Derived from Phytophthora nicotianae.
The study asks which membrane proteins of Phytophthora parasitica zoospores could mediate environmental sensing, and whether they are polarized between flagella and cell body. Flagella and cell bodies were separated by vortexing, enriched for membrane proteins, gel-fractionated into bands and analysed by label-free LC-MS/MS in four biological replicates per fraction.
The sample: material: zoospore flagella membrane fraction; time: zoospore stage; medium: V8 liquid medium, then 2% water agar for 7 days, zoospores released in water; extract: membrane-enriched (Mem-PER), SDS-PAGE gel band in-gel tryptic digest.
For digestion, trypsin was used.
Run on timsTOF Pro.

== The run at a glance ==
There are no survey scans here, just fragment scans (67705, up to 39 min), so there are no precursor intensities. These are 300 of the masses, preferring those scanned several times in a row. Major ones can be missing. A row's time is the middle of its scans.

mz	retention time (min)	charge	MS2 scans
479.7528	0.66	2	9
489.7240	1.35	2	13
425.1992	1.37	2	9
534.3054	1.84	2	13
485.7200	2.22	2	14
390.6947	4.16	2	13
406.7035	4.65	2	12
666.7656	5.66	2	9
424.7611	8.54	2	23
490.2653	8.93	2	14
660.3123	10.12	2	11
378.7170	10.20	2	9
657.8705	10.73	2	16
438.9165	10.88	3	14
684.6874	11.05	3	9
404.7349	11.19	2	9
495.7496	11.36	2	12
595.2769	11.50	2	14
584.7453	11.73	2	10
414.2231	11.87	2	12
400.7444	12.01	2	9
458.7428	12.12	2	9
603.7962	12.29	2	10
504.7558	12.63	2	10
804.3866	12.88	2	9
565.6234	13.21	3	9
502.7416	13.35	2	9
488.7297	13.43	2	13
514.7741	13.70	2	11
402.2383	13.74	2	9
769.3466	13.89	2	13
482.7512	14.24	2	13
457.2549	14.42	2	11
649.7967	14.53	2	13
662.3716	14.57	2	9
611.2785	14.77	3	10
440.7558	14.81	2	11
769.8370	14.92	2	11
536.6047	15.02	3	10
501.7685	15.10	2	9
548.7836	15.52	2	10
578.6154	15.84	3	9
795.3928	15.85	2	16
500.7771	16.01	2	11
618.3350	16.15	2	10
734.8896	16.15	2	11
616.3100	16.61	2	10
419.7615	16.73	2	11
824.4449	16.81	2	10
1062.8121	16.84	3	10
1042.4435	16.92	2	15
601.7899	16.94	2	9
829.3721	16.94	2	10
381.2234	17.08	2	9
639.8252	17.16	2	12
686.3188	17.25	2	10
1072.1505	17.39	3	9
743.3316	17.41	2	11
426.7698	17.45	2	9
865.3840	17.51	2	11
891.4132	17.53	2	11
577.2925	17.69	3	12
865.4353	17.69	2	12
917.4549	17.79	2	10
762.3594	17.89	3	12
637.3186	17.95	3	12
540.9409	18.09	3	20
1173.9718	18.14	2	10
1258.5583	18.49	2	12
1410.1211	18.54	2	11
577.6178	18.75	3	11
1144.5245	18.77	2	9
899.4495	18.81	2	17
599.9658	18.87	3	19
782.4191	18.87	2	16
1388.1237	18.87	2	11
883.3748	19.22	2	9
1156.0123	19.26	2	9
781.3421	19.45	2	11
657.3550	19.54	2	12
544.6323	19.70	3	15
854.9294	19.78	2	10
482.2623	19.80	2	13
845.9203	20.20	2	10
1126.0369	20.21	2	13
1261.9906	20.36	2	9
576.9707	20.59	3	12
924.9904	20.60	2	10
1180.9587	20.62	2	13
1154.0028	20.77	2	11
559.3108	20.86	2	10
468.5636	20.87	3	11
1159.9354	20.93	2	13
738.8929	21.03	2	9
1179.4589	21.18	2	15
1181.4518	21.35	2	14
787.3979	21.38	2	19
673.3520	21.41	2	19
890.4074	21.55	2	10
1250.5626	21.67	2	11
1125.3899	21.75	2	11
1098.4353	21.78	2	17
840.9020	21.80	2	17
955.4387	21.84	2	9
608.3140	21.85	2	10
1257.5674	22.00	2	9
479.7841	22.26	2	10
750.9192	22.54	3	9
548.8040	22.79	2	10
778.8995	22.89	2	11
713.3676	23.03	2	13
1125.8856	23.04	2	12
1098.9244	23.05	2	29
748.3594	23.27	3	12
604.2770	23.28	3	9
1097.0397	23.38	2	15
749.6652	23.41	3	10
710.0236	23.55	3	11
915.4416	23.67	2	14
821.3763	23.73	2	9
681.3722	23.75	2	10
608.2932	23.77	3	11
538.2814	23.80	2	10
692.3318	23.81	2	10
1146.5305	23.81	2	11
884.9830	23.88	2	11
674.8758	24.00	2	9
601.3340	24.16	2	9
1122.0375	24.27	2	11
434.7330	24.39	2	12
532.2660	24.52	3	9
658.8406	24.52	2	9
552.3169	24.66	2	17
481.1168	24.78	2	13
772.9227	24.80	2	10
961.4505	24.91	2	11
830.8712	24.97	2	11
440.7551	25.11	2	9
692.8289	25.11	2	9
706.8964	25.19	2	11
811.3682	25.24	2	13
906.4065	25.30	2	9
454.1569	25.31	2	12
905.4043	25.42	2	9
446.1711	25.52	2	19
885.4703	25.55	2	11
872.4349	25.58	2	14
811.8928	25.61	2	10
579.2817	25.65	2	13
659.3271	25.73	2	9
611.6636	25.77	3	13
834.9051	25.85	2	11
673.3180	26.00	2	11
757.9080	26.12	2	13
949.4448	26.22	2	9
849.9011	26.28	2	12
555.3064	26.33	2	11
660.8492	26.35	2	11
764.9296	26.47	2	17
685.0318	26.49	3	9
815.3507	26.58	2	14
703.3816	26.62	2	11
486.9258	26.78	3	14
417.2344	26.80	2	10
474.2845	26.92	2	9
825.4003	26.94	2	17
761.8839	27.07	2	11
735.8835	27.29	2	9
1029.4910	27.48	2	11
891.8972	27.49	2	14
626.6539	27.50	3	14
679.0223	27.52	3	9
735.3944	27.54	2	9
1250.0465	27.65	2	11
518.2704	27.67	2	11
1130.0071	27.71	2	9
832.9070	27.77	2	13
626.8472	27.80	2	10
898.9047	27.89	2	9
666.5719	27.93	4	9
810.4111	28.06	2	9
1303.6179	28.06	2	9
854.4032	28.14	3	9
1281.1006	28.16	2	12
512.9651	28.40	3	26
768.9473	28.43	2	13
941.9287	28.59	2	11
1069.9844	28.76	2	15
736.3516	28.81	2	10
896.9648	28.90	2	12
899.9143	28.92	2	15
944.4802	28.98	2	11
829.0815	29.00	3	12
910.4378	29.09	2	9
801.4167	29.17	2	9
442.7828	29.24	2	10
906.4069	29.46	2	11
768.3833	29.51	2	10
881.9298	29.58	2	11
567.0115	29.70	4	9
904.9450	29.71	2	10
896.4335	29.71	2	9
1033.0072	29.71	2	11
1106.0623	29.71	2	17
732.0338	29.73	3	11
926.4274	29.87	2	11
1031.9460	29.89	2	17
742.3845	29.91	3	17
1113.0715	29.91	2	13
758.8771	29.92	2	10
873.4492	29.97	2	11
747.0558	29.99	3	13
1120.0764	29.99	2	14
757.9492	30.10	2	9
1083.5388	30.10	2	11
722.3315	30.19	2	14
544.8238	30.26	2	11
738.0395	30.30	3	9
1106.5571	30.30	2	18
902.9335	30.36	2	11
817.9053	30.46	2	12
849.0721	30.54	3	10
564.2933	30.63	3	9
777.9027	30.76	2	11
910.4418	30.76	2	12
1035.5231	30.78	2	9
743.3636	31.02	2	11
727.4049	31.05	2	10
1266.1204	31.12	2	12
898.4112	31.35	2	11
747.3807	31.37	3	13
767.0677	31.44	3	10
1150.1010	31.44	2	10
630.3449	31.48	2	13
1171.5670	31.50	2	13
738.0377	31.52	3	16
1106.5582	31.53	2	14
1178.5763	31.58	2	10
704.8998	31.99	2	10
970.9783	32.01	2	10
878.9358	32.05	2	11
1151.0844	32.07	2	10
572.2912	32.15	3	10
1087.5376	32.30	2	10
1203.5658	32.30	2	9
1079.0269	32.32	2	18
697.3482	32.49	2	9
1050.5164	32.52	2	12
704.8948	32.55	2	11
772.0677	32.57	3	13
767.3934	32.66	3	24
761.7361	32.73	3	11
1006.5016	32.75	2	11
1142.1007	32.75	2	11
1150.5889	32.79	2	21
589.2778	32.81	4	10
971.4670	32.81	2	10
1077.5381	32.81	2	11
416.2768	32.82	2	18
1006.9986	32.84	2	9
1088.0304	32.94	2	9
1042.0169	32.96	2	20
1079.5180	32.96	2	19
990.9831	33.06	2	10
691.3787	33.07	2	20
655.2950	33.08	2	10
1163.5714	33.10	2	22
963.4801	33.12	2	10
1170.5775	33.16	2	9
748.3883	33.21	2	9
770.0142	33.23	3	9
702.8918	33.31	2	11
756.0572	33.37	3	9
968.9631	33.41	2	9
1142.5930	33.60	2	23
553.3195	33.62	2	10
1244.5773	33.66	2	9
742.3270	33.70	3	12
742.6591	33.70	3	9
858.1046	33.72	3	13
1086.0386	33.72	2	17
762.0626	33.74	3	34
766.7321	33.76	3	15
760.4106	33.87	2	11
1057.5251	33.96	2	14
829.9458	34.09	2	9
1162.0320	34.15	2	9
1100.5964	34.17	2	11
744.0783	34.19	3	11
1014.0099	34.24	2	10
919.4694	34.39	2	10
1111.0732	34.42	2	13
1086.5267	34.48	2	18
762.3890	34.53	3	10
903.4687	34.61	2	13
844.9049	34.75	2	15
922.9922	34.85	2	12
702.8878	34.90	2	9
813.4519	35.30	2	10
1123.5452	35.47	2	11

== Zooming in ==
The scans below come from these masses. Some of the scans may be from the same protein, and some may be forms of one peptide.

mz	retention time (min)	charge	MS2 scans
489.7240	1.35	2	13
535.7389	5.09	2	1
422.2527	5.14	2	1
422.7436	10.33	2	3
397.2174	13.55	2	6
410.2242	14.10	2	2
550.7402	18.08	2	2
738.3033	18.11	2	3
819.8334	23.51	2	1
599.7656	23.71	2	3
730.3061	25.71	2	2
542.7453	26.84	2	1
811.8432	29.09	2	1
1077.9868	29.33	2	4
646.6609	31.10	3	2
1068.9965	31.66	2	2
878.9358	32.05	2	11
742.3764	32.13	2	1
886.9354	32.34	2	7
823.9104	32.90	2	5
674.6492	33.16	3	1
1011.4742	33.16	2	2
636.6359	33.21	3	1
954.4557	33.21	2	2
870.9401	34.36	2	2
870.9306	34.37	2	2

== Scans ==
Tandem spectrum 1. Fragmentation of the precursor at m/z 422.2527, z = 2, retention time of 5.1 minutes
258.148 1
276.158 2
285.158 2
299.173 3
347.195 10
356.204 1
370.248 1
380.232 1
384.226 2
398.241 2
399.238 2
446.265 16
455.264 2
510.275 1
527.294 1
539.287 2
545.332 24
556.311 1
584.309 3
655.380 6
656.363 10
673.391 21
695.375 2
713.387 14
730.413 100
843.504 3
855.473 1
Interpreted peaks:
ion	m/z
y2 +EK	276.158
y3 +A	347.195
y4 +V	446.265
y5 +V	545.332
y6 +Q	673.391
y7 +G	730.413
b3 +LGQ	299.173
b4 +V	398.241
y2-18	258.148
y6-18	655.380
y6-17	656.363
y7-17	713.387
b4-18	380.232
a4	370.248
internal GQV	285.158
internal GQVV	384.226
Proposed sequence: LGQVVAEK
Confidence: firm

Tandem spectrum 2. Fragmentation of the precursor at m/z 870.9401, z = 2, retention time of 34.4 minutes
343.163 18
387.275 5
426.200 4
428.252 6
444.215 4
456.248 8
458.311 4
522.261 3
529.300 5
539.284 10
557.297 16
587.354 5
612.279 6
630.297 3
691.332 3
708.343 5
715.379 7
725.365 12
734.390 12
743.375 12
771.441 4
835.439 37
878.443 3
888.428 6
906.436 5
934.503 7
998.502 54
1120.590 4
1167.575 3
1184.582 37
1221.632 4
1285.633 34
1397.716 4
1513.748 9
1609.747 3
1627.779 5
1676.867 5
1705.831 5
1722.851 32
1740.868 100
Interpreted peaks:
ion	m/z
y3 +LVR	387.275
y4 +A	458.311
y5 +E	587.354
y6 +M[Oxidation]	734.390
y7 +T	835.439
y8 +Y	998.502
y9 +W	1184.582
y10 +T	1285.633
y12 +DL	1513.748
y13 +N	1627.779
b3 +LND	343.163
b4 +L	456.248
b5 +T	557.297
b6 +W	743.375
b7 +Y	906.436
y7-64	771.441
y8-64	934.503
y9-64	1120.590
y10-64	1221.632
b5-18	539.284
b6-18	725.365
b7-18	888.428
a4	428.252
a5	529.300
a6	715.379
a7	878.443
prec	1740.868
Proposed sequence: LNDLTWYTM[Oxidation]EALVR
Confidence: firm

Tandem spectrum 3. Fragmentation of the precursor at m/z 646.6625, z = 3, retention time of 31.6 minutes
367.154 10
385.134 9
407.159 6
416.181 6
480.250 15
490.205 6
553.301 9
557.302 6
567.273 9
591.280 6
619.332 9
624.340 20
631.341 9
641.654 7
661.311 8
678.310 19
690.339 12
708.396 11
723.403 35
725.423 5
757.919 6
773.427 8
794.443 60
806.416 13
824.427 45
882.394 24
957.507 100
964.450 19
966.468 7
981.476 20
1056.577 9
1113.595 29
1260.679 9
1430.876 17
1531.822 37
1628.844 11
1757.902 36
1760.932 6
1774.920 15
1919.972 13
Interpreted peaks:
ion	m/z
y4	553.301
y5 +A	624.340
y6 +V	723.403
y7 +A	794.443
y8 +Y	957.507
y9 +V	1056.577
y10 +G	1113.595
y10^2	557.302
y11 +F	1260.679
y14 +TGL	1531.822
y16 +QD	1774.920
b3 +YQD	407.159
b6 +TGL	678.310
b8 +FG	882.394
b9 +V	981.476
y15-18	1628.844
y16-17	1757.902
b9-17	964.450
Proposed sequence: YQDTGLFGVYAVADKYK
Confidence: firm

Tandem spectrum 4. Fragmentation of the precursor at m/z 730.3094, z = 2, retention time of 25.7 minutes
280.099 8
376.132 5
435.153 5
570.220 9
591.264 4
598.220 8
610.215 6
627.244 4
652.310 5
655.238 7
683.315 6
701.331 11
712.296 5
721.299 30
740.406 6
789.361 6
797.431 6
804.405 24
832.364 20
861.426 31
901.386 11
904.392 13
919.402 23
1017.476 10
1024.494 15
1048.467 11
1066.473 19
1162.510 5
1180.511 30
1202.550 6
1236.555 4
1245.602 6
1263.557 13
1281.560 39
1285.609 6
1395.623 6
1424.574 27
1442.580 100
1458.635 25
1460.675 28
Interpreted peaks:
ion	m/z
y2 +TC[Carbamidomethyl]	280.099
b6	701.331
b7 +M	832.364
b8 +S	919.402
b9 +F	1066.473
b10 +N	1180.511
b11 +T	1281.560
y3-18	376.132
b6-18	683.315
b8-18	901.386
b9-18	1048.467
b10-18	1162.510
b11-18	1263.557
prec-18^2	721.299
Proposed sequence: ELAHSYMSFNTC[Carbamidomethyl]
Confidence: firm

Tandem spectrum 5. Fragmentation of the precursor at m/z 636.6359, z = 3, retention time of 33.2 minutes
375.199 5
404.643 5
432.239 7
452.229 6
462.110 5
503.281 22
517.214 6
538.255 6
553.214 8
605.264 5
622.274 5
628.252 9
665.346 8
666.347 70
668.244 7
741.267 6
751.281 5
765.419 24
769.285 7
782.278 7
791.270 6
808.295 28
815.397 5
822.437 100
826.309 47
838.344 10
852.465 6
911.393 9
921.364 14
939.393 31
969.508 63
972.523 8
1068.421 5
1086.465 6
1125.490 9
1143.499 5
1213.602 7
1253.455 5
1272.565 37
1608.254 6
Interpreted peaks:
ion	m/z
y4	432.239
y5 +A	503.281
y6 +Y	666.347
y7 +V	765.419
y8 +G	822.437
y9 +F	969.508
b4	553.214
b5 +D	668.244
b6 +T	769.285
b7 +G	826.309
b8 +L	939.393
b9 +F	1086.465
b10 +G	1143.499
y15-17^2	815.397
b6-18	751.281
b7-18	808.295
b8-18	921.364
b10-18	1125.490
a8	911.393
Proposed sequence: TC[Carbamidomethyl]YQDTGLFGVYAVADK
Confidence: firm

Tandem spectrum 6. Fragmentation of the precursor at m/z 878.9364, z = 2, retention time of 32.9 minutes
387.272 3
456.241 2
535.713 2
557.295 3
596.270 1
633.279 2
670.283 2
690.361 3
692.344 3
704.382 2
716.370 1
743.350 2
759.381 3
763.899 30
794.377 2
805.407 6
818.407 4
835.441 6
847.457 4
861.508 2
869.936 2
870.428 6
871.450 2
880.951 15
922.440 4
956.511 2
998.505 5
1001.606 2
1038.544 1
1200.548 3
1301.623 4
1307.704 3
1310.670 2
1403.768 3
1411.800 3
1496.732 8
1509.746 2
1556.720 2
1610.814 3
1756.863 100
Interpreted peaks:
ion	m/z
y3 +LVR	387.272
y7	835.441
y8 +Y	998.505
y9 +W[Oxidation]	1200.548
y10 +T	1301.623
b4	456.241
b5 +T	557.295
b6 +W[Oxidation]	759.381
b7 +Y	922.440
y6-18	716.370
y7-17	818.407
prec-18^2	869.936
prec-17^2	870.428
prec	1756.863
Proposed sequence: LNDLTW[Oxidation]YTM[Oxidation]EALVR
Confidence: tentative

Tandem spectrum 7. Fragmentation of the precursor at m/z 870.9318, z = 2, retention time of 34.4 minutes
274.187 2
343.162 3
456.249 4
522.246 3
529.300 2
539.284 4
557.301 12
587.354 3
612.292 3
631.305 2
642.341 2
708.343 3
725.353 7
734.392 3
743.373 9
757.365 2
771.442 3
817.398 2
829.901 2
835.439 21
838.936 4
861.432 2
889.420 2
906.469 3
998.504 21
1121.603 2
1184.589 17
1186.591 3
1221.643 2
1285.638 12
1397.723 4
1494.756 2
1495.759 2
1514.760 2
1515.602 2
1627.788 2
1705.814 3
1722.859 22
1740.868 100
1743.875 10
The same precursor as scan 2 and at about the same time. Shared peaks include scan 2's b6, y5, y6, y7, y8, y9, y10 and y13.
Interpreted peaks:
ion	m/z
y2 +VR	274.187
y5 +EAL	587.354
y6 +M[Oxidation]	734.392
y7 +T	835.439
y8 +Y	998.504
y9 +W	1184.589
y10 +T	1285.638
y12^2 +DL	757.365
y13 +N	1627.788
b3 +LND	343.162
b4 +L	456.249
b5 +T	557.301
b6 +W	743.373
y7-64	771.442
y12-18	1495.759
b5-18	539.284
b6-18	725.353
b7-17	889.420
a5	529.300
prec-64^2	838.936
prec	1740.868
Proposed sequence: LNDLTWYTM[Oxidation]EALVR
Confidence: firm

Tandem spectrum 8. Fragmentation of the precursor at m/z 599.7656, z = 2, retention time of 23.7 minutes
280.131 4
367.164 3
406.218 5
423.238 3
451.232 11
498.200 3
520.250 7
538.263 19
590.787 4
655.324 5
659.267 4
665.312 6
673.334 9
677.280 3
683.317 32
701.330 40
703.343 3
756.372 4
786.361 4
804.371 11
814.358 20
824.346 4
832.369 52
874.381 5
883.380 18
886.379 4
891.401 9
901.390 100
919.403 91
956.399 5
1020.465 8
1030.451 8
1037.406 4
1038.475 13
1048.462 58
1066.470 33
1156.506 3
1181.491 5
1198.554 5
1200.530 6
Against scan 4, the neutral mass is about 261.09 Da lighter. Recurring here: scan 4's b6, b7, b8 and b9.
Interpreted peaks:
ion	m/z
y2 +FN	280.131
y3 +S	367.164
y4 +M	498.200
y8	956.399
b4	451.232
b5 +S	538.263
b6 +Y	701.330
b7 +M	832.369
b8 +S	919.403
b9 +F	1066.470
b5-18	520.250
b6-18	683.317
b7-18	814.358
b8-18	901.390
b9-18	1048.462
a4	423.238
a6	673.334
a7	804.371
a9	1038.475
Proposed sequence: ELAHSYMSFN
Confidence: firm

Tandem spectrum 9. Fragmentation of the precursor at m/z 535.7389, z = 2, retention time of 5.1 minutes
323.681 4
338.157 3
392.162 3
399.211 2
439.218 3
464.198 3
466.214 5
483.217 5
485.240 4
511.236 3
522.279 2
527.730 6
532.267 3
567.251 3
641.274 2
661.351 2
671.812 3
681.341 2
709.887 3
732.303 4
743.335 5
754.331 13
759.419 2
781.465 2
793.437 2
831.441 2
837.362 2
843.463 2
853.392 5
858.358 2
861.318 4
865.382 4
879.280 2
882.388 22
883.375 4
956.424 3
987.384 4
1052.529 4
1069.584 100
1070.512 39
Interpreted peaks:
ion	m/z
y7	754.331
y9 +GA	882.388
Proposed sequence: TSGAGMNMSSK
Confidence: tentative

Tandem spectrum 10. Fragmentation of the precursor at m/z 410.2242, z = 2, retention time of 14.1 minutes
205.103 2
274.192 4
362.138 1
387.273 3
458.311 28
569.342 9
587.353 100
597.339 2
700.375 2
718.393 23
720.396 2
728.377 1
Compared with scan 2, the neutral mass is about 921.43 Da lighter. Shared peaks include scan 2's y3, y4 and y5.
Interpreted peaks:
ion	m/z
y2 +VR	274.192
y3 +L	387.273
y4 +A	458.311
y5 +E	587.353
y6 +M	718.393
b3 +TME	362.138
y5-18	569.342
y6-18	700.375
a2	205.103
Proposed sequence: TMEALVR
Confidence: firm

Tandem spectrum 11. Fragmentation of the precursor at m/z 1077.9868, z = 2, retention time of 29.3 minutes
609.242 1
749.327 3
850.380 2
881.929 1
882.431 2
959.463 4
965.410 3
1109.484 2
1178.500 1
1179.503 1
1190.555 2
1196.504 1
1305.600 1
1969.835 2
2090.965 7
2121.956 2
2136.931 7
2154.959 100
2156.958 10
Interpreted peaks:
ion	m/z
y6	749.327
y8 +PI	959.463
y11 +GSS	1190.555
y12 +D	1305.600
y17	1969.835
b5	609.242
b7 +QL	850.380
b8 +D	965.410
b11 +GSS	1196.504
b11-18	1178.500
prec	2154.959
b11-18 iso1	1179.503
Proposed sequence: ANM[Oxidation]LM[Dioxidation]QLDGSSPIC[Carbamidomethyl]EDIGR
Confidence: tentative

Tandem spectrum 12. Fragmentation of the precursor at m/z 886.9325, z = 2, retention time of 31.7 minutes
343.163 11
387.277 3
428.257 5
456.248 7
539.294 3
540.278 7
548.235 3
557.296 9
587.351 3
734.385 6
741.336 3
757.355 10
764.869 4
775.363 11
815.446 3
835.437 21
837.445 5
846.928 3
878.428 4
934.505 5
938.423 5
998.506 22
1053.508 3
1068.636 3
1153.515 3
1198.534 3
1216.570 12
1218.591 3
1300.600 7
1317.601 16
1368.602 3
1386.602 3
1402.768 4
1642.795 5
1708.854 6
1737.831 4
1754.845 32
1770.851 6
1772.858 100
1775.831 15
Relative to scan 2, this peptide measures about 31.98 Da heavier. The peaks in common include that scan's b3, b4, b5, y3, y5, y6, y7 and y8. Moved by the same mass: scan 2's b6 to 775.363, b7 to 938.423, y9 to 1216.570, y10 to 1317.601.
Interpreted peaks:
ion	m/z
y3 +LVR	387.277
y5 +EA	587.351
y6 +M[Oxidation]	734.385
y7 +T	835.437
y8 +Y	998.506
y9 +W[Dioxidation]	1216.570
y10 +T	1317.601
b3 +LND	343.163
b4 +L	456.248
b5 +T	557.296
b6 +W[Dioxidation]	775.363
b7 +Y	938.423
b11	1386.602
y8-64	934.505
y9-18	1198.534
y10-17	1300.600
b6-18	757.355
b11-18	1368.602
prec-17^2	878.428
prec	1772.858
internal DLTW[Dioxidation]	548.235
Proposed sequence: LNDLTW[Dioxidation]YTM[Oxidation]EALVR
Confidence: good

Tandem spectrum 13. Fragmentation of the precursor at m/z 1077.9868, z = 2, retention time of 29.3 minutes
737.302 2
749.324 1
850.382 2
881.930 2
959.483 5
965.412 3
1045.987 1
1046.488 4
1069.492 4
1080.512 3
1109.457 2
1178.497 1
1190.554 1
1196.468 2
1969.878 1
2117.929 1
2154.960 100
Interpreted peaks:
ion	m/z
y6	749.324
y9 +SPI	1046.488
y11 +GS	1190.554
y17	1969.878
b6	737.302
b7 +L	850.382
b8 +D	965.412
b10 +GS	1109.457
b11-18	1178.497
prec-64^2	1045.987
prec	2154.960
Proposed sequence: ANM[Oxidation]LM[Dioxidation]QLDGSSPIC[Carbamidomethyl]EDIGR
Confidence: tentative

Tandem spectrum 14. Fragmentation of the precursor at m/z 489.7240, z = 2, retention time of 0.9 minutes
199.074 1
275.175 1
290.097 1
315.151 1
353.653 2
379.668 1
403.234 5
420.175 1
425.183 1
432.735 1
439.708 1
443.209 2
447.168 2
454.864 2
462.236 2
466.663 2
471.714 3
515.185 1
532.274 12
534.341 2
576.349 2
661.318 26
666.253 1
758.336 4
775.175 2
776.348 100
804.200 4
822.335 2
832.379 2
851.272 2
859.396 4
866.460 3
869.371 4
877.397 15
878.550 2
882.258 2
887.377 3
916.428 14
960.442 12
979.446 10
Interpreted peaks:
ion	m/z
y3 +VER	403.234
y4 +E	532.274
y5 +E	661.318
y6 +D	776.348
y7 +T	877.397
b4	447.168
y6-18	758.336
y6-18^2	379.668
y7-18	859.396
Proposed sequence: TTDEEVER
Confidence: firm

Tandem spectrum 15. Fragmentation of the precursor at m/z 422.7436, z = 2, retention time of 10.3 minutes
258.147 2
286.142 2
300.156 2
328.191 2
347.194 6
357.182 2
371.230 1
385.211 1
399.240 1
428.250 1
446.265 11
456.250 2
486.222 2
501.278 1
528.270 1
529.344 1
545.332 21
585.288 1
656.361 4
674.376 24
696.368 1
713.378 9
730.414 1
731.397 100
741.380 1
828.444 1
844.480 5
Against scan 1, this peptide measures about 0.98 Da heavier. The peaks in common include that scan's y3, y4 and y5. Moved by the same mass: that scan's b3 to 300.156, y6 to 674.376, y7 to 731.397.
Interpreted peaks:
ion	m/z
y3 +AEK	347.194
y4 +V	446.265
y5 +V	545.332
y6 +Q[Deamidated]	674.376
y7 +G	731.397
b3 +LGQ[Deamidated]	300.156
y2-18	258.147
y4-18	428.250
y6-18	656.361
prec	844.480
internal GQ[Deamidated]V	286.142
internal Q[Deamidated]VV	328.191
internal GQ[Deamidated]VV	385.211
Proposed sequence: LGQ[Deamidated]VVAEK
Confidence: firm

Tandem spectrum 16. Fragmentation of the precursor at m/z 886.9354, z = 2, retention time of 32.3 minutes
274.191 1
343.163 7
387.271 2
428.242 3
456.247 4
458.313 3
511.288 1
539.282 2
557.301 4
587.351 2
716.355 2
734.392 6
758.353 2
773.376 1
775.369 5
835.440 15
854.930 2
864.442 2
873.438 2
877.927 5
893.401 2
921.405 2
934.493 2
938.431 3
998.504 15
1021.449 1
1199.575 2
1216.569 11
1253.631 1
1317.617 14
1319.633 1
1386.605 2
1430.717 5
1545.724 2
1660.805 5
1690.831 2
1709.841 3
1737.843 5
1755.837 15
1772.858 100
Same precursor as scan 12. Recurring here: scan 12's b11, y3, y5, y6, y7, y8, y9 and y10.
Interpreted peaks:
ion	m/z
y2 +VR	274.191
y3 +L	387.271
y4 +A	458.313
y5 +E	587.351
y6 +M[Oxidation]	734.392
y7 +T	835.440
y8 +Y	998.504
y9 +W[Dioxidation]	1216.569
y10 +T	1317.617
y11 +L	1430.717
y12 +D	1545.724
y12^2	773.376
b3 +LND	343.163
b4 +L	456.247
b5 +T	557.301
b6 +W[Dioxidation]	775.369
b7 +Y	938.431
b11	1386.605
y10-64	1253.631
b5-18	539.282
b6-17	758.353
b7-17	921.405
b8-18	1021.449
prec-18^2	877.927
prec	1772.858
Proposed sequence: LNDLTW[Dioxidation]YTM[Oxidation]EALVR
Confidence: good

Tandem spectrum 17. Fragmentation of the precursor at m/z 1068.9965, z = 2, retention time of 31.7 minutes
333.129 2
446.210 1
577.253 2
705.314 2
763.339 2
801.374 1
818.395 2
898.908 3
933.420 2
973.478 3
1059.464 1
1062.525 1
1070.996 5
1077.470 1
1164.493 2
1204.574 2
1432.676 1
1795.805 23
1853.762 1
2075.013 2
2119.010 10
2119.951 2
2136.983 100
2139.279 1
Interpreted peaks:
ion	m/z
y6	763.339
y8 +PI	973.478
y11 +GSS	1204.574
y13 +LD	1432.676
b3 +ANM[Oxidation]	333.129
b4 +L	446.210
b5 +M	577.253
b6 +Q	705.314
b7 +L	818.395
b8 +D	933.420
b10 +GS	1077.470
b11 +S	1164.493
b7-17	801.374
b10-18	1059.464
prec	2136.983
Proposed sequence: ANM[Oxidation]LMQLDGSSPIC[Carbamidomethyl]E[Methyl]DIGR
Confidence: speculative
Runners-up: ANM[Oxidation]LMQLDGSSPIC[Carbamidomethyl]ED[Methyl]IGR, speculative

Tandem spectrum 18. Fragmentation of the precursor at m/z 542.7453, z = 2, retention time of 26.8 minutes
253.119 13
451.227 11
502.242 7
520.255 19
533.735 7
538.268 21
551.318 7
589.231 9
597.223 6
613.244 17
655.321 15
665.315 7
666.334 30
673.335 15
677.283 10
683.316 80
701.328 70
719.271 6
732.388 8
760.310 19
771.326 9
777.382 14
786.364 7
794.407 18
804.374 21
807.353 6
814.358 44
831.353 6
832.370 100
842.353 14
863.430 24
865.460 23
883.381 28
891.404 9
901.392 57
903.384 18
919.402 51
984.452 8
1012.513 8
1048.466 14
Relative to scan 8, the neutral mass is about 114.04 Da lighter. The peaks in common include that scan's b4, b5, b6, b7 and b8. Moved by the same mass: that scan's y3 to 253.119 (y2 here), y8 to 842.353 (y7 here).
Interpreted peaks:
ion	m/z
y2 +SF	253.119
y7	842.353
b4	451.227
b5 +S	538.268
b6 +Y	701.328
b7 +M	832.370
b8 +S	919.402
b5-18	520.255
b6-18	683.316
b7-18	814.358
b8-18	901.392
a6	673.335
a7	804.374
a8	891.404
prec-18^2	533.735
Proposed sequence: ELAHSYMSF
Confidence: firm

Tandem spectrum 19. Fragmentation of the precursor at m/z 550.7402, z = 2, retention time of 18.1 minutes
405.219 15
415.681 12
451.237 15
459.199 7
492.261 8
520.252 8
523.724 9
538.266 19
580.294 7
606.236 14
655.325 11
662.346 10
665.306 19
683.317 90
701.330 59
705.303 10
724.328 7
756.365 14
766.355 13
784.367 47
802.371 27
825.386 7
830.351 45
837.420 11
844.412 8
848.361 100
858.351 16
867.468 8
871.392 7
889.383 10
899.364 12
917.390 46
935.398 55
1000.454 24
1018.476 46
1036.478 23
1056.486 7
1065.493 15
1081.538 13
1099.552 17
Relative to scan 18, this peptide measures about 15.99 Da heavier. Recurring here: scan 18's b4, b5 and b6. Moved by the same mass: scan 18's b7 to 848.361, b8 to 935.398, y7 to 858.351.
Interpreted peaks:
ion	m/z
y7	858.351
b4	451.237
b5 +S	538.266
b6 +Y	701.330
b7 +M[Oxidation]	848.361
b8 +S	935.398
b5-18	520.252
b6-18	683.317
b7-64	784.367
b7-18	830.351
b7-18^2	415.681
b8-18	917.390
b8-18^2	459.199
Proposed sequence: ELAHSYM[Oxidation]SF
Confidence: firm

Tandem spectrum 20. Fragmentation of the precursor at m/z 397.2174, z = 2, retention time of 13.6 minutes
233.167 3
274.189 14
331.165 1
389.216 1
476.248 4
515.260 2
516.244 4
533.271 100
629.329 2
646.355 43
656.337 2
Interpreted peaks:
ion	m/z
y2 +VR	274.189
y3 +D	389.216
y4 +S	476.248
y5 +G	533.271
y6 +L	646.355
y5-18	515.260
y5-17	516.244
y6-17	629.329
a2	233.167
Proposed sequence: FLGSDVR
Confidence: firm

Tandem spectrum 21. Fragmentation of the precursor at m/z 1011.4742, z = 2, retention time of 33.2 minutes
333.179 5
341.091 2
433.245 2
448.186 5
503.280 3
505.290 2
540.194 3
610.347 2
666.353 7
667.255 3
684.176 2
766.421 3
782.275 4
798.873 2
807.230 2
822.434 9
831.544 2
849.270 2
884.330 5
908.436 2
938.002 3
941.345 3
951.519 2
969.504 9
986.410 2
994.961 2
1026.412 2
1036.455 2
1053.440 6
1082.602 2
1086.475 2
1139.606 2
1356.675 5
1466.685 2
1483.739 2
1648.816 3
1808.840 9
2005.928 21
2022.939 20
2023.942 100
Compared with scan 5, this peptide measures about 114.05 Da heavier. Shared peaks include scan 5's y5, y6, y8 and y9. Moved by the same mass: scan 5's b4 to 667.255 (b5 here), b5 to 782.275 (b6 here), b8 to 1053.440 (b9 here).
Interpreted peaks:
ion	m/z
y3 +ADK	333.179
y5 +AV	503.280
y6 +Y	666.353
y8 +GV	822.434
y9 +F	969.504
y10 +L	1082.602
y11 +G	1139.606
y14 +QDT	1483.739
b5	667.255
b6 +D	782.275
b9 +TGL	1053.440
Proposed sequence: NTC[Carbamidomethyl]YQDTGLFGVYAVADK
Confidence: firm

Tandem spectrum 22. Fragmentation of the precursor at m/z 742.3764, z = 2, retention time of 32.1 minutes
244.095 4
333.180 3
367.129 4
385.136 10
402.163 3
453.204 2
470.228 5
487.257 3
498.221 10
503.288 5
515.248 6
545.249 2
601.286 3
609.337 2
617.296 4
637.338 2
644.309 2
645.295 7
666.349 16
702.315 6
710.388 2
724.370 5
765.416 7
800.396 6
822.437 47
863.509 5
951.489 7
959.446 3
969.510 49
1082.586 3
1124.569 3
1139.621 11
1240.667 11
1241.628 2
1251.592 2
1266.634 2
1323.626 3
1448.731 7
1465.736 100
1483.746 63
Against scan 5, this peptide measures about 424.15 Da lighter. Shared peaks include that scan's y5, y6, y7, y8 and y9. Shifted by that mass: that scan's b5 to 244.095 (b2 here), b7 to 402.163 (b4 here), b8 to 515.248 (b5 here).
Interpreted peaks:
ion	m/z
y3 +ADK	333.180
y5 +AV	503.288
y6 +Y	666.349
y7 +V	765.416
y8 +G	822.437
y9 +F	969.510
y10 +L	1082.586
y11 +G	1139.621
y12 +T	1240.667
b2 +QD	244.095
b4 +TG	402.163
b5 +L	515.248
y9-18	951.489
b4-17	385.136
b5-17	498.221
b6-18	644.309
b6-17	645.295
b7-17	702.315
b8-18	800.396
a5	487.257
prec	1483.746
Proposed sequence: QDTGLFGVYAVADK
Confidence: firm

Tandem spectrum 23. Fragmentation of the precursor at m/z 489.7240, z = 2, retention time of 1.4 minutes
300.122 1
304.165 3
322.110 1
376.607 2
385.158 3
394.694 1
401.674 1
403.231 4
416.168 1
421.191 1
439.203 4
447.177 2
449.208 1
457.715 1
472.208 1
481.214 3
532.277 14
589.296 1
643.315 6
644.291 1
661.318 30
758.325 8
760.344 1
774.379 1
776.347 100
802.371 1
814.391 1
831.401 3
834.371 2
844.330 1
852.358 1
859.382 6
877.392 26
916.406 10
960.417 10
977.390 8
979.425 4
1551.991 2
Same precursor as scan 14 and at about the same time. Recurring here: that scan's b4, y3, y4, y5, y6 and y7.
Interpreted peaks:
ion	m/z
y2 +ER	304.165
y3 +V	403.231
y4 +E	532.277
y5 +E	661.318
y6 +D	776.347
y7 +T	877.392
y7^2	439.203
b4	447.177
y5-18	643.315
y5-17	644.291
y6-18	758.325
y7-18	859.382
b3-18	300.122
prec-17^2	481.214
Proposed sequence: TTDEEVER
Confidence: firm

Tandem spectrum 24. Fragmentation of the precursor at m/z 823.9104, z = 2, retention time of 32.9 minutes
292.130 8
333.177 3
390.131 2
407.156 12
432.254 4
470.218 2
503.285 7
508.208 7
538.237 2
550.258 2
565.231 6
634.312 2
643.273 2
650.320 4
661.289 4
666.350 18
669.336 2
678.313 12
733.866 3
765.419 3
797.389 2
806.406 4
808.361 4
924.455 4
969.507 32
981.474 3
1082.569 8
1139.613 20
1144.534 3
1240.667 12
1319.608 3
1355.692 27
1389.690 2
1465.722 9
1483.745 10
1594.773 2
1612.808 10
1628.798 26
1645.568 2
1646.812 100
Compared with scan 22, this peptide measures about 163.07 Da heavier. Recurring here: that scan's y3, y5, y6, y7, y9, y11 and y12. Moved by the same mass: scan 22's b2 to 407.156 (b3 here), b4 to 565.231 (b5 here), b5 to 678.313 (b6 here).
Interpreted peaks:
ion	m/z
y3 +ADK	333.177
y4 +V	432.254
y5 +A	503.285
y6 +Y	666.350
y7 +V	765.419
y9 +FG	969.507
y11 +GL	1139.613
y12 +T	1240.667
y13 +D	1355.692
y14 +Q	1483.745
b2 +YQ	292.130
b3 +D	407.156
b4 +T	508.208
b5 +G	565.231
b6 +L	678.313
b9 +FGV	981.474
b10 +Y	1144.534
y13-18^2	669.336
y14-18	1465.722
y14-17^2	733.866
b3-17	390.131
b6-17	661.289
b7-17	808.361
a6	650.320
prec	1646.812
Proposed sequence: YQDTGLFGVYAVADK
Confidence: firm

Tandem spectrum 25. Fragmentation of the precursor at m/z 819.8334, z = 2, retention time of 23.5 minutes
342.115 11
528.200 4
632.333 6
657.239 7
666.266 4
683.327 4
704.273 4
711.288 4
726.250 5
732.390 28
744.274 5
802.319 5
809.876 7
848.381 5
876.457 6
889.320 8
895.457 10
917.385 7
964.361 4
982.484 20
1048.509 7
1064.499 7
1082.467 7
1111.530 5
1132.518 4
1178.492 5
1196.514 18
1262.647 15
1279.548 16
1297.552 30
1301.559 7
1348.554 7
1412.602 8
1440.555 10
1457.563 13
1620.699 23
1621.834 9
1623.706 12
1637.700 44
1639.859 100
Interpreted peaks:
ion	m/z
y2 +C[Carbamidomethyl]Y	342.115
y5 +FNT	704.273
b9	1082.467
b10 +N	1196.514
b11 +T	1297.552
b12 +C[Carbamidomethyl]	1457.563
b6-18	683.327
b8-18	917.385
b10-64	1132.518
b10-18	1178.492
b11-18	1279.548
b12-17	1440.555
Proposed sequence: ELAHSYM[Oxidation]SFNTC[Carbamidomethyl]Y
Confidence: good

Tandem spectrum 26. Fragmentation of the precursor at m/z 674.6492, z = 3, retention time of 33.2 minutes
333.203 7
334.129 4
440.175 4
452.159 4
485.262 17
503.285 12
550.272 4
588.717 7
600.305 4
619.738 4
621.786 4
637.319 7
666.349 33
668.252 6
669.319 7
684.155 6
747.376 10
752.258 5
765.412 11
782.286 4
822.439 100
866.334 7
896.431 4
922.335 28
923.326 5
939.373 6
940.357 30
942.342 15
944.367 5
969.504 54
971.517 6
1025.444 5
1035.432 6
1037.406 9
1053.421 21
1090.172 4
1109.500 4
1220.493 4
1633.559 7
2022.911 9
Same neutral mass as scan 21, in a different charge state and at about the same time. Shared peaks include that scan's b6, b9, y5, y6, y8 and y9.
Interpreted peaks:
ion	m/z
y5	503.285
y6 +Y	666.349
y7 +V	765.412
y8 +G	822.439
y9 +F	969.504
y9^2	485.262
b6	782.286
b8 +TG	940.357
b9 +L	1053.421
b8-18	922.335
b8-17	923.326
b9-18	1035.432
a9	1025.444
internal C[Carbamidomethyl]YQ	452.159
Proposed sequence: NTC[Carbamidomethyl]YQDTGLFGVYAVADK
Confidence: good

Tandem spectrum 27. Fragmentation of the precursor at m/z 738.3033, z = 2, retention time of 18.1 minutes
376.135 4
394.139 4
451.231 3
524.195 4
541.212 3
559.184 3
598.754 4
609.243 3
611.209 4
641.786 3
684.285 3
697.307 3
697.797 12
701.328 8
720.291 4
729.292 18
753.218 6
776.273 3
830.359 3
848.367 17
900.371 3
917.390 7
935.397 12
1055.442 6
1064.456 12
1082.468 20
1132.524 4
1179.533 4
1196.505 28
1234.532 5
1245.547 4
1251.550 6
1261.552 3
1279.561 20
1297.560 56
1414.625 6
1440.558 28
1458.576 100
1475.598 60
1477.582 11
Against scan 4, this peptide measures about 15.99 Da heavier. Shared peaks include scan 4's b6. Moved by the same mass: scan 4's b7 to 848.367, b8 to 935.397, b9 to 1082.468, b10 to 1196.505, b11 to 1297.560.
Interpreted peaks:
ion	m/z
y3 +NTC[Carbamidomethyl]	394.139
y4 +F	541.212
b4	451.231
b6 +SY	701.328
b7 +M[Oxidation]	848.367
b8 +S	935.397
b9 +F	1082.468
b10 +N	1196.505
b10^2	598.754
b11 +T	1297.560
y3-18	376.135
y5-17	611.209
b7-18	830.359
b8-18	917.390
b9-18	1064.456
b11-18	1279.561
prec-18^2	729.292
prec	1475.598
Proposed sequence: ELAHSYM[Oxidation]SFNTC[Carbamidomethyl]
Confidence: firm

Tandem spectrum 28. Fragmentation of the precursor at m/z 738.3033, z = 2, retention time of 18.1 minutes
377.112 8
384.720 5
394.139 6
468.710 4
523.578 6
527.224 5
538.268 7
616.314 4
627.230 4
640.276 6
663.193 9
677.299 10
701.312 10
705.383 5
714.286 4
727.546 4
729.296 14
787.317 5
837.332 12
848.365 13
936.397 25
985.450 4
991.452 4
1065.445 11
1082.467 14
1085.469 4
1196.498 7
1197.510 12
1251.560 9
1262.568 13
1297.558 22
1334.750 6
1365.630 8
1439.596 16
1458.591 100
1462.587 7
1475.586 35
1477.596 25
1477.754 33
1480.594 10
The same precursor as scan 27 and at about the same time. The peaks in common include that scan's b6, b7, b9, b10, b11 and y3.
Interpreted peaks:
ion	m/z
y3 +NTC[Carbamidomethyl]	394.139
b5	538.268
b6 +Y	701.312
b7 +M[Oxidation]	848.365
b9 +SF	1082.467
b10 +N	1196.498
b11 +T	1297.558
y3-17	377.112
b11-18^2	640.276
prec-18^2	729.296
Proposed sequence: ELAHSYM[Oxidation]SFNTC[Carbamidomethyl]
Confidence: firm

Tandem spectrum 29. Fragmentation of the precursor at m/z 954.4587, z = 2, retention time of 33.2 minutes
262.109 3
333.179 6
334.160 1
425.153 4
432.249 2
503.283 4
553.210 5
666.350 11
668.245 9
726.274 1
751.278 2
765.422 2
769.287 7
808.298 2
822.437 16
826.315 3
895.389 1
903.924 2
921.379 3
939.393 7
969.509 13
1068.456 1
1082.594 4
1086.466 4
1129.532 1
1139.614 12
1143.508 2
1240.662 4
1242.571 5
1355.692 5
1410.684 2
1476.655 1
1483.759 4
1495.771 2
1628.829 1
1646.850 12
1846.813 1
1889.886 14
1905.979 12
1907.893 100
Same neutral mass as scan 5, at another charge and at about the same time. Recurring here: that scan's b8, b9, y4, y5, y6, y7, y8 and y9.
Interpreted peaks:
ion	m/z
y3 +ADK	333.179
y4 +V	432.249
y5 +A	503.283
y6 +Y	666.350
y7 +V	765.422
y8 +G	822.437
y9 +F	969.509
y10 +L	1082.594
y11 +G	1139.614
y12 +T	1240.662
y13 +D	1355.692
y14 +Q	1483.759
y16^2 +C[Carbamidomethyl]Y	903.924
b3 +TC[Carbamidomethyl]Y	425.153
b4 +Q	553.210
b5 +D	668.245
b6 +T	769.287
b7 +G	826.315
b8 +L	939.393
b9 +F	1086.466
b13	1476.655
b6-18	751.278
b7-18	808.298
b8-18	921.379
b9-18	1068.456
prec	1907.893
Proposed sequence: TC[Carbamidomethyl]YQDTGLFGVYAVADK
Confidence: good

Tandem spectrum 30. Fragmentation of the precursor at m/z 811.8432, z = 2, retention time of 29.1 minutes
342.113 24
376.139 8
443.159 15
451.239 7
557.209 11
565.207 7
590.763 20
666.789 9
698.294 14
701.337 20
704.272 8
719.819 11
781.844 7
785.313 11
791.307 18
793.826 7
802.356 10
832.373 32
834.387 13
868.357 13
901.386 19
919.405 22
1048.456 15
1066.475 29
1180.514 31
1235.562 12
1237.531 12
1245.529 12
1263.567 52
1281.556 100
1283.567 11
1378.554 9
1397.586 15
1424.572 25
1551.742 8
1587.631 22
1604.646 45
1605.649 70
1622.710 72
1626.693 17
Relative to scan 25, the neutral mass is about 15.98 Da lighter. Shared peaks include scan 25's y2 and y5. Shifted by that mass: that scan's b9 to 1066.475, b10 to 1180.514, b11 to 1281.556.
Interpreted peaks:
ion	m/z
y2 +C[Carbamidomethyl]Y	342.113
y3 +T	443.159
y4 +N	557.209
y5 +F	704.272
y6 +S	791.307
b4	451.239
b6 +SY	701.337
b7 +M	832.373
b8 +S	919.405
b9 +F	1066.475
b10 +N	1180.514
b10^2	590.763
b11 +T	1281.556
b8-18	901.386
b9-18	1048.456
b11-18	1263.567
b12-17	1424.572
Proposed sequence: ELAHSYMSFNTC[Carbamidomethyl]Y
Confidence: firm

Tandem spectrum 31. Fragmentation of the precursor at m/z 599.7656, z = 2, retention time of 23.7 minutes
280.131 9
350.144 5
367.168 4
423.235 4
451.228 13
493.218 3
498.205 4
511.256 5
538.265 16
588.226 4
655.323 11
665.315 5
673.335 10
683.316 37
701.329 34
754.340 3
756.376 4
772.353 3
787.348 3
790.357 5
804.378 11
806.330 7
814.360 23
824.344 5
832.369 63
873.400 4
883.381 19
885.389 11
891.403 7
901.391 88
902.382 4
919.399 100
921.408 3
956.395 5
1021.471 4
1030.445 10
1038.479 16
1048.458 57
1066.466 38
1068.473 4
The same precursor as scan 8 and at about the same time. The peaks in common include scan 8's b6, b7, b8, b9, y2, y3, y4 and y8.
Interpreted peaks:
ion	m/z
y2 +FN	280.131
y3 +S	367.168
y4 +M	498.205
y8	956.395
b4	451.228
b5 +S	538.265
b6 +Y	701.329
b7 +M	832.369
b8 +S	919.399
b9 +F	1066.466
b6-18	683.316
b7-18	814.360
b8-18	901.391
b9-18	1048.458
a4	423.235
a6	673.335
a7	804.378
a8	891.403
a9	1038.479
Proposed sequence: ELAHSYMSFN
Confidence: firm

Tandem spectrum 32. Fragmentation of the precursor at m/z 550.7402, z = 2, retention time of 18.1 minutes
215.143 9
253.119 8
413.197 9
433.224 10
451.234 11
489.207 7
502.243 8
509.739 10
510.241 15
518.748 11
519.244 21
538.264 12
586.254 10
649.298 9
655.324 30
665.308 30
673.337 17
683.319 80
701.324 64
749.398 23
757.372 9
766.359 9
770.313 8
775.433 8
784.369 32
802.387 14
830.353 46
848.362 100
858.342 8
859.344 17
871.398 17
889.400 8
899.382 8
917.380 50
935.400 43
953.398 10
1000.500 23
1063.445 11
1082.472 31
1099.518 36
The same precursor as scan 19 and at about the same time. Shared peaks include scan 19's b4, b5, b6, b7, b8 and y7.
Interpreted peaks:
ion	m/z
y2 +SF	253.119
y7	858.342
b4	451.234
b5 +S	538.264
b6 +Y	701.324
b7 +M[Oxidation]	848.362
b8 +S	935.400
y5-64	586.254
b4-18	433.224
b6-18	683.319
b7-64	784.369
b7-18	830.353
b8-64	871.398
b8-18	917.380
a2	215.143
a6	673.337
Proposed sequence: ELAHSYM[Oxidation]SF
Confidence: firm

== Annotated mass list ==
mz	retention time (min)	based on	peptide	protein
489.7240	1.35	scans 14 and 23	TTDEEVER	mitochondrial processing peptidase (W2LCI8)
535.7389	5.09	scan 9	TSGAGMNMSSK (only a guess)	mitochondrial processing peptidase (W2LCI8), if the peptide is right
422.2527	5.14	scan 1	LGQVVAEK	mitochondrial processing peptidase (W2LCI8)
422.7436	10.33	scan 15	LGQ[Deamidated]VVAEK	mitochondrial processing peptidase (W2LCI8)
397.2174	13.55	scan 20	FLGSDVR	mitochondrial processing peptidase (W2LCI8)
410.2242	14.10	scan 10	TMEALVR	mitochondrial processing peptidase (W2LCI8)
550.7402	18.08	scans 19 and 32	ELAHSYM[Oxidation]SF	mitochondrial processing peptidase (W2LCI8)
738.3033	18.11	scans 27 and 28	ELAHSYM[Oxidation]SFNTC[Carbamidomethyl]	mitochondrial processing peptidase (W2LCI8)
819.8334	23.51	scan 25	ELAHSYM[Oxidation]SFNTC[Carbamidomethyl]Y	mitochondrial processing peptidase (W2LCI8)
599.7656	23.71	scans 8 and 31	ELAHSYMSFN	mitochondrial processing peptidase (W2LCI8)
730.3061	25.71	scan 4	ELAHSYMSFNTC[Carbamidomethyl]	mitochondrial processing peptidase (W2LCI8)
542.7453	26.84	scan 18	ELAHSYMSF	mitochondrial processing peptidase (W2LCI8)
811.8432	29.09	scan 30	ELAHSYMSFNTC[Carbamidomethyl]Y	mitochondrial processing peptidase (W2LCI8)
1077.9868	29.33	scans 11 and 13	ANM[Oxidation]LM[Dioxidation]QLDGSSPIC[Carbamidomethyl]EDIGR (only a guess)	mitochondrial processing peptidase (W2LCI8), if the peptide is right
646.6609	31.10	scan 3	YQDTGLFGVYAVADKYK	mitochondrial processing peptidase (W2LCI8)
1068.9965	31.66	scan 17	ANM[Oxidation]LMQLDGSSPIC[Carbamidomethyl]E[Methyl]DIGR (only a guess)	mitochondrial processing peptidase (W2LCI8), if the peptide is right
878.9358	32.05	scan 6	LNDLTW[Oxidation]YTM[Oxidation]EALVR (only a guess)	mitochondrial processing peptidase (W2LCI8), if the peptide is right
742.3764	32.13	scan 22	QDTGLFGVYAVADK	mitochondrial processing peptidase (W2LCI8)
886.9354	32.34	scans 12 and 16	LNDLTW[Dioxidation]YTM[Oxidation]EALVR	mitochondrial processing peptidase (W2LCI8)
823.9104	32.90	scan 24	YQDTGLFGVYAVADK	mitochondrial processing peptidase (W2LCI8)
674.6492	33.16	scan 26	NTC[Carbamidomethyl]YQDTGLFGVYAVADK	mitochondrial processing peptidase (W2LCI8)
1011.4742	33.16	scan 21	NTC[Carbamidomethyl]YQDTGLFGVYAVADK	mitochondrial processing peptidase (W2LCI8)
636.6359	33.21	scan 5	TC[Carbamidomethyl]YQDTGLFGVYAVADK	mitochondrial processing peptidase (W2LCI8)
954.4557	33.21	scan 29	TC[Carbamidomethyl]YQDTGLFGVYAVADK	mitochondrial processing peptidase (W2LCI8)
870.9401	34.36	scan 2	LNDLTWYTM[Oxidation]EALVR	mitochondrial processing peptidase (W2LCI8)
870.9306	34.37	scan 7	LNDLTWYTM[Oxidation]EALVR	mitochondrial processing peptidase (W2LCI8)

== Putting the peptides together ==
- Scans 1, 2, 3, 4, 5, 7, 8, 10, 12, 14, 15, 16, 18, 19, 20, 21, 22, 23, 24, 25, 26, 27, 28, 29, 30, 31 and 32: 14 peptides of mitochondrial processing peptidase (AM587_10010230, W2LCI8). These scans cover residues 256-262, 314-364 and 369-376 of its 466 residues. Scans 6, 9, 11, 13 and 17 may belong here too.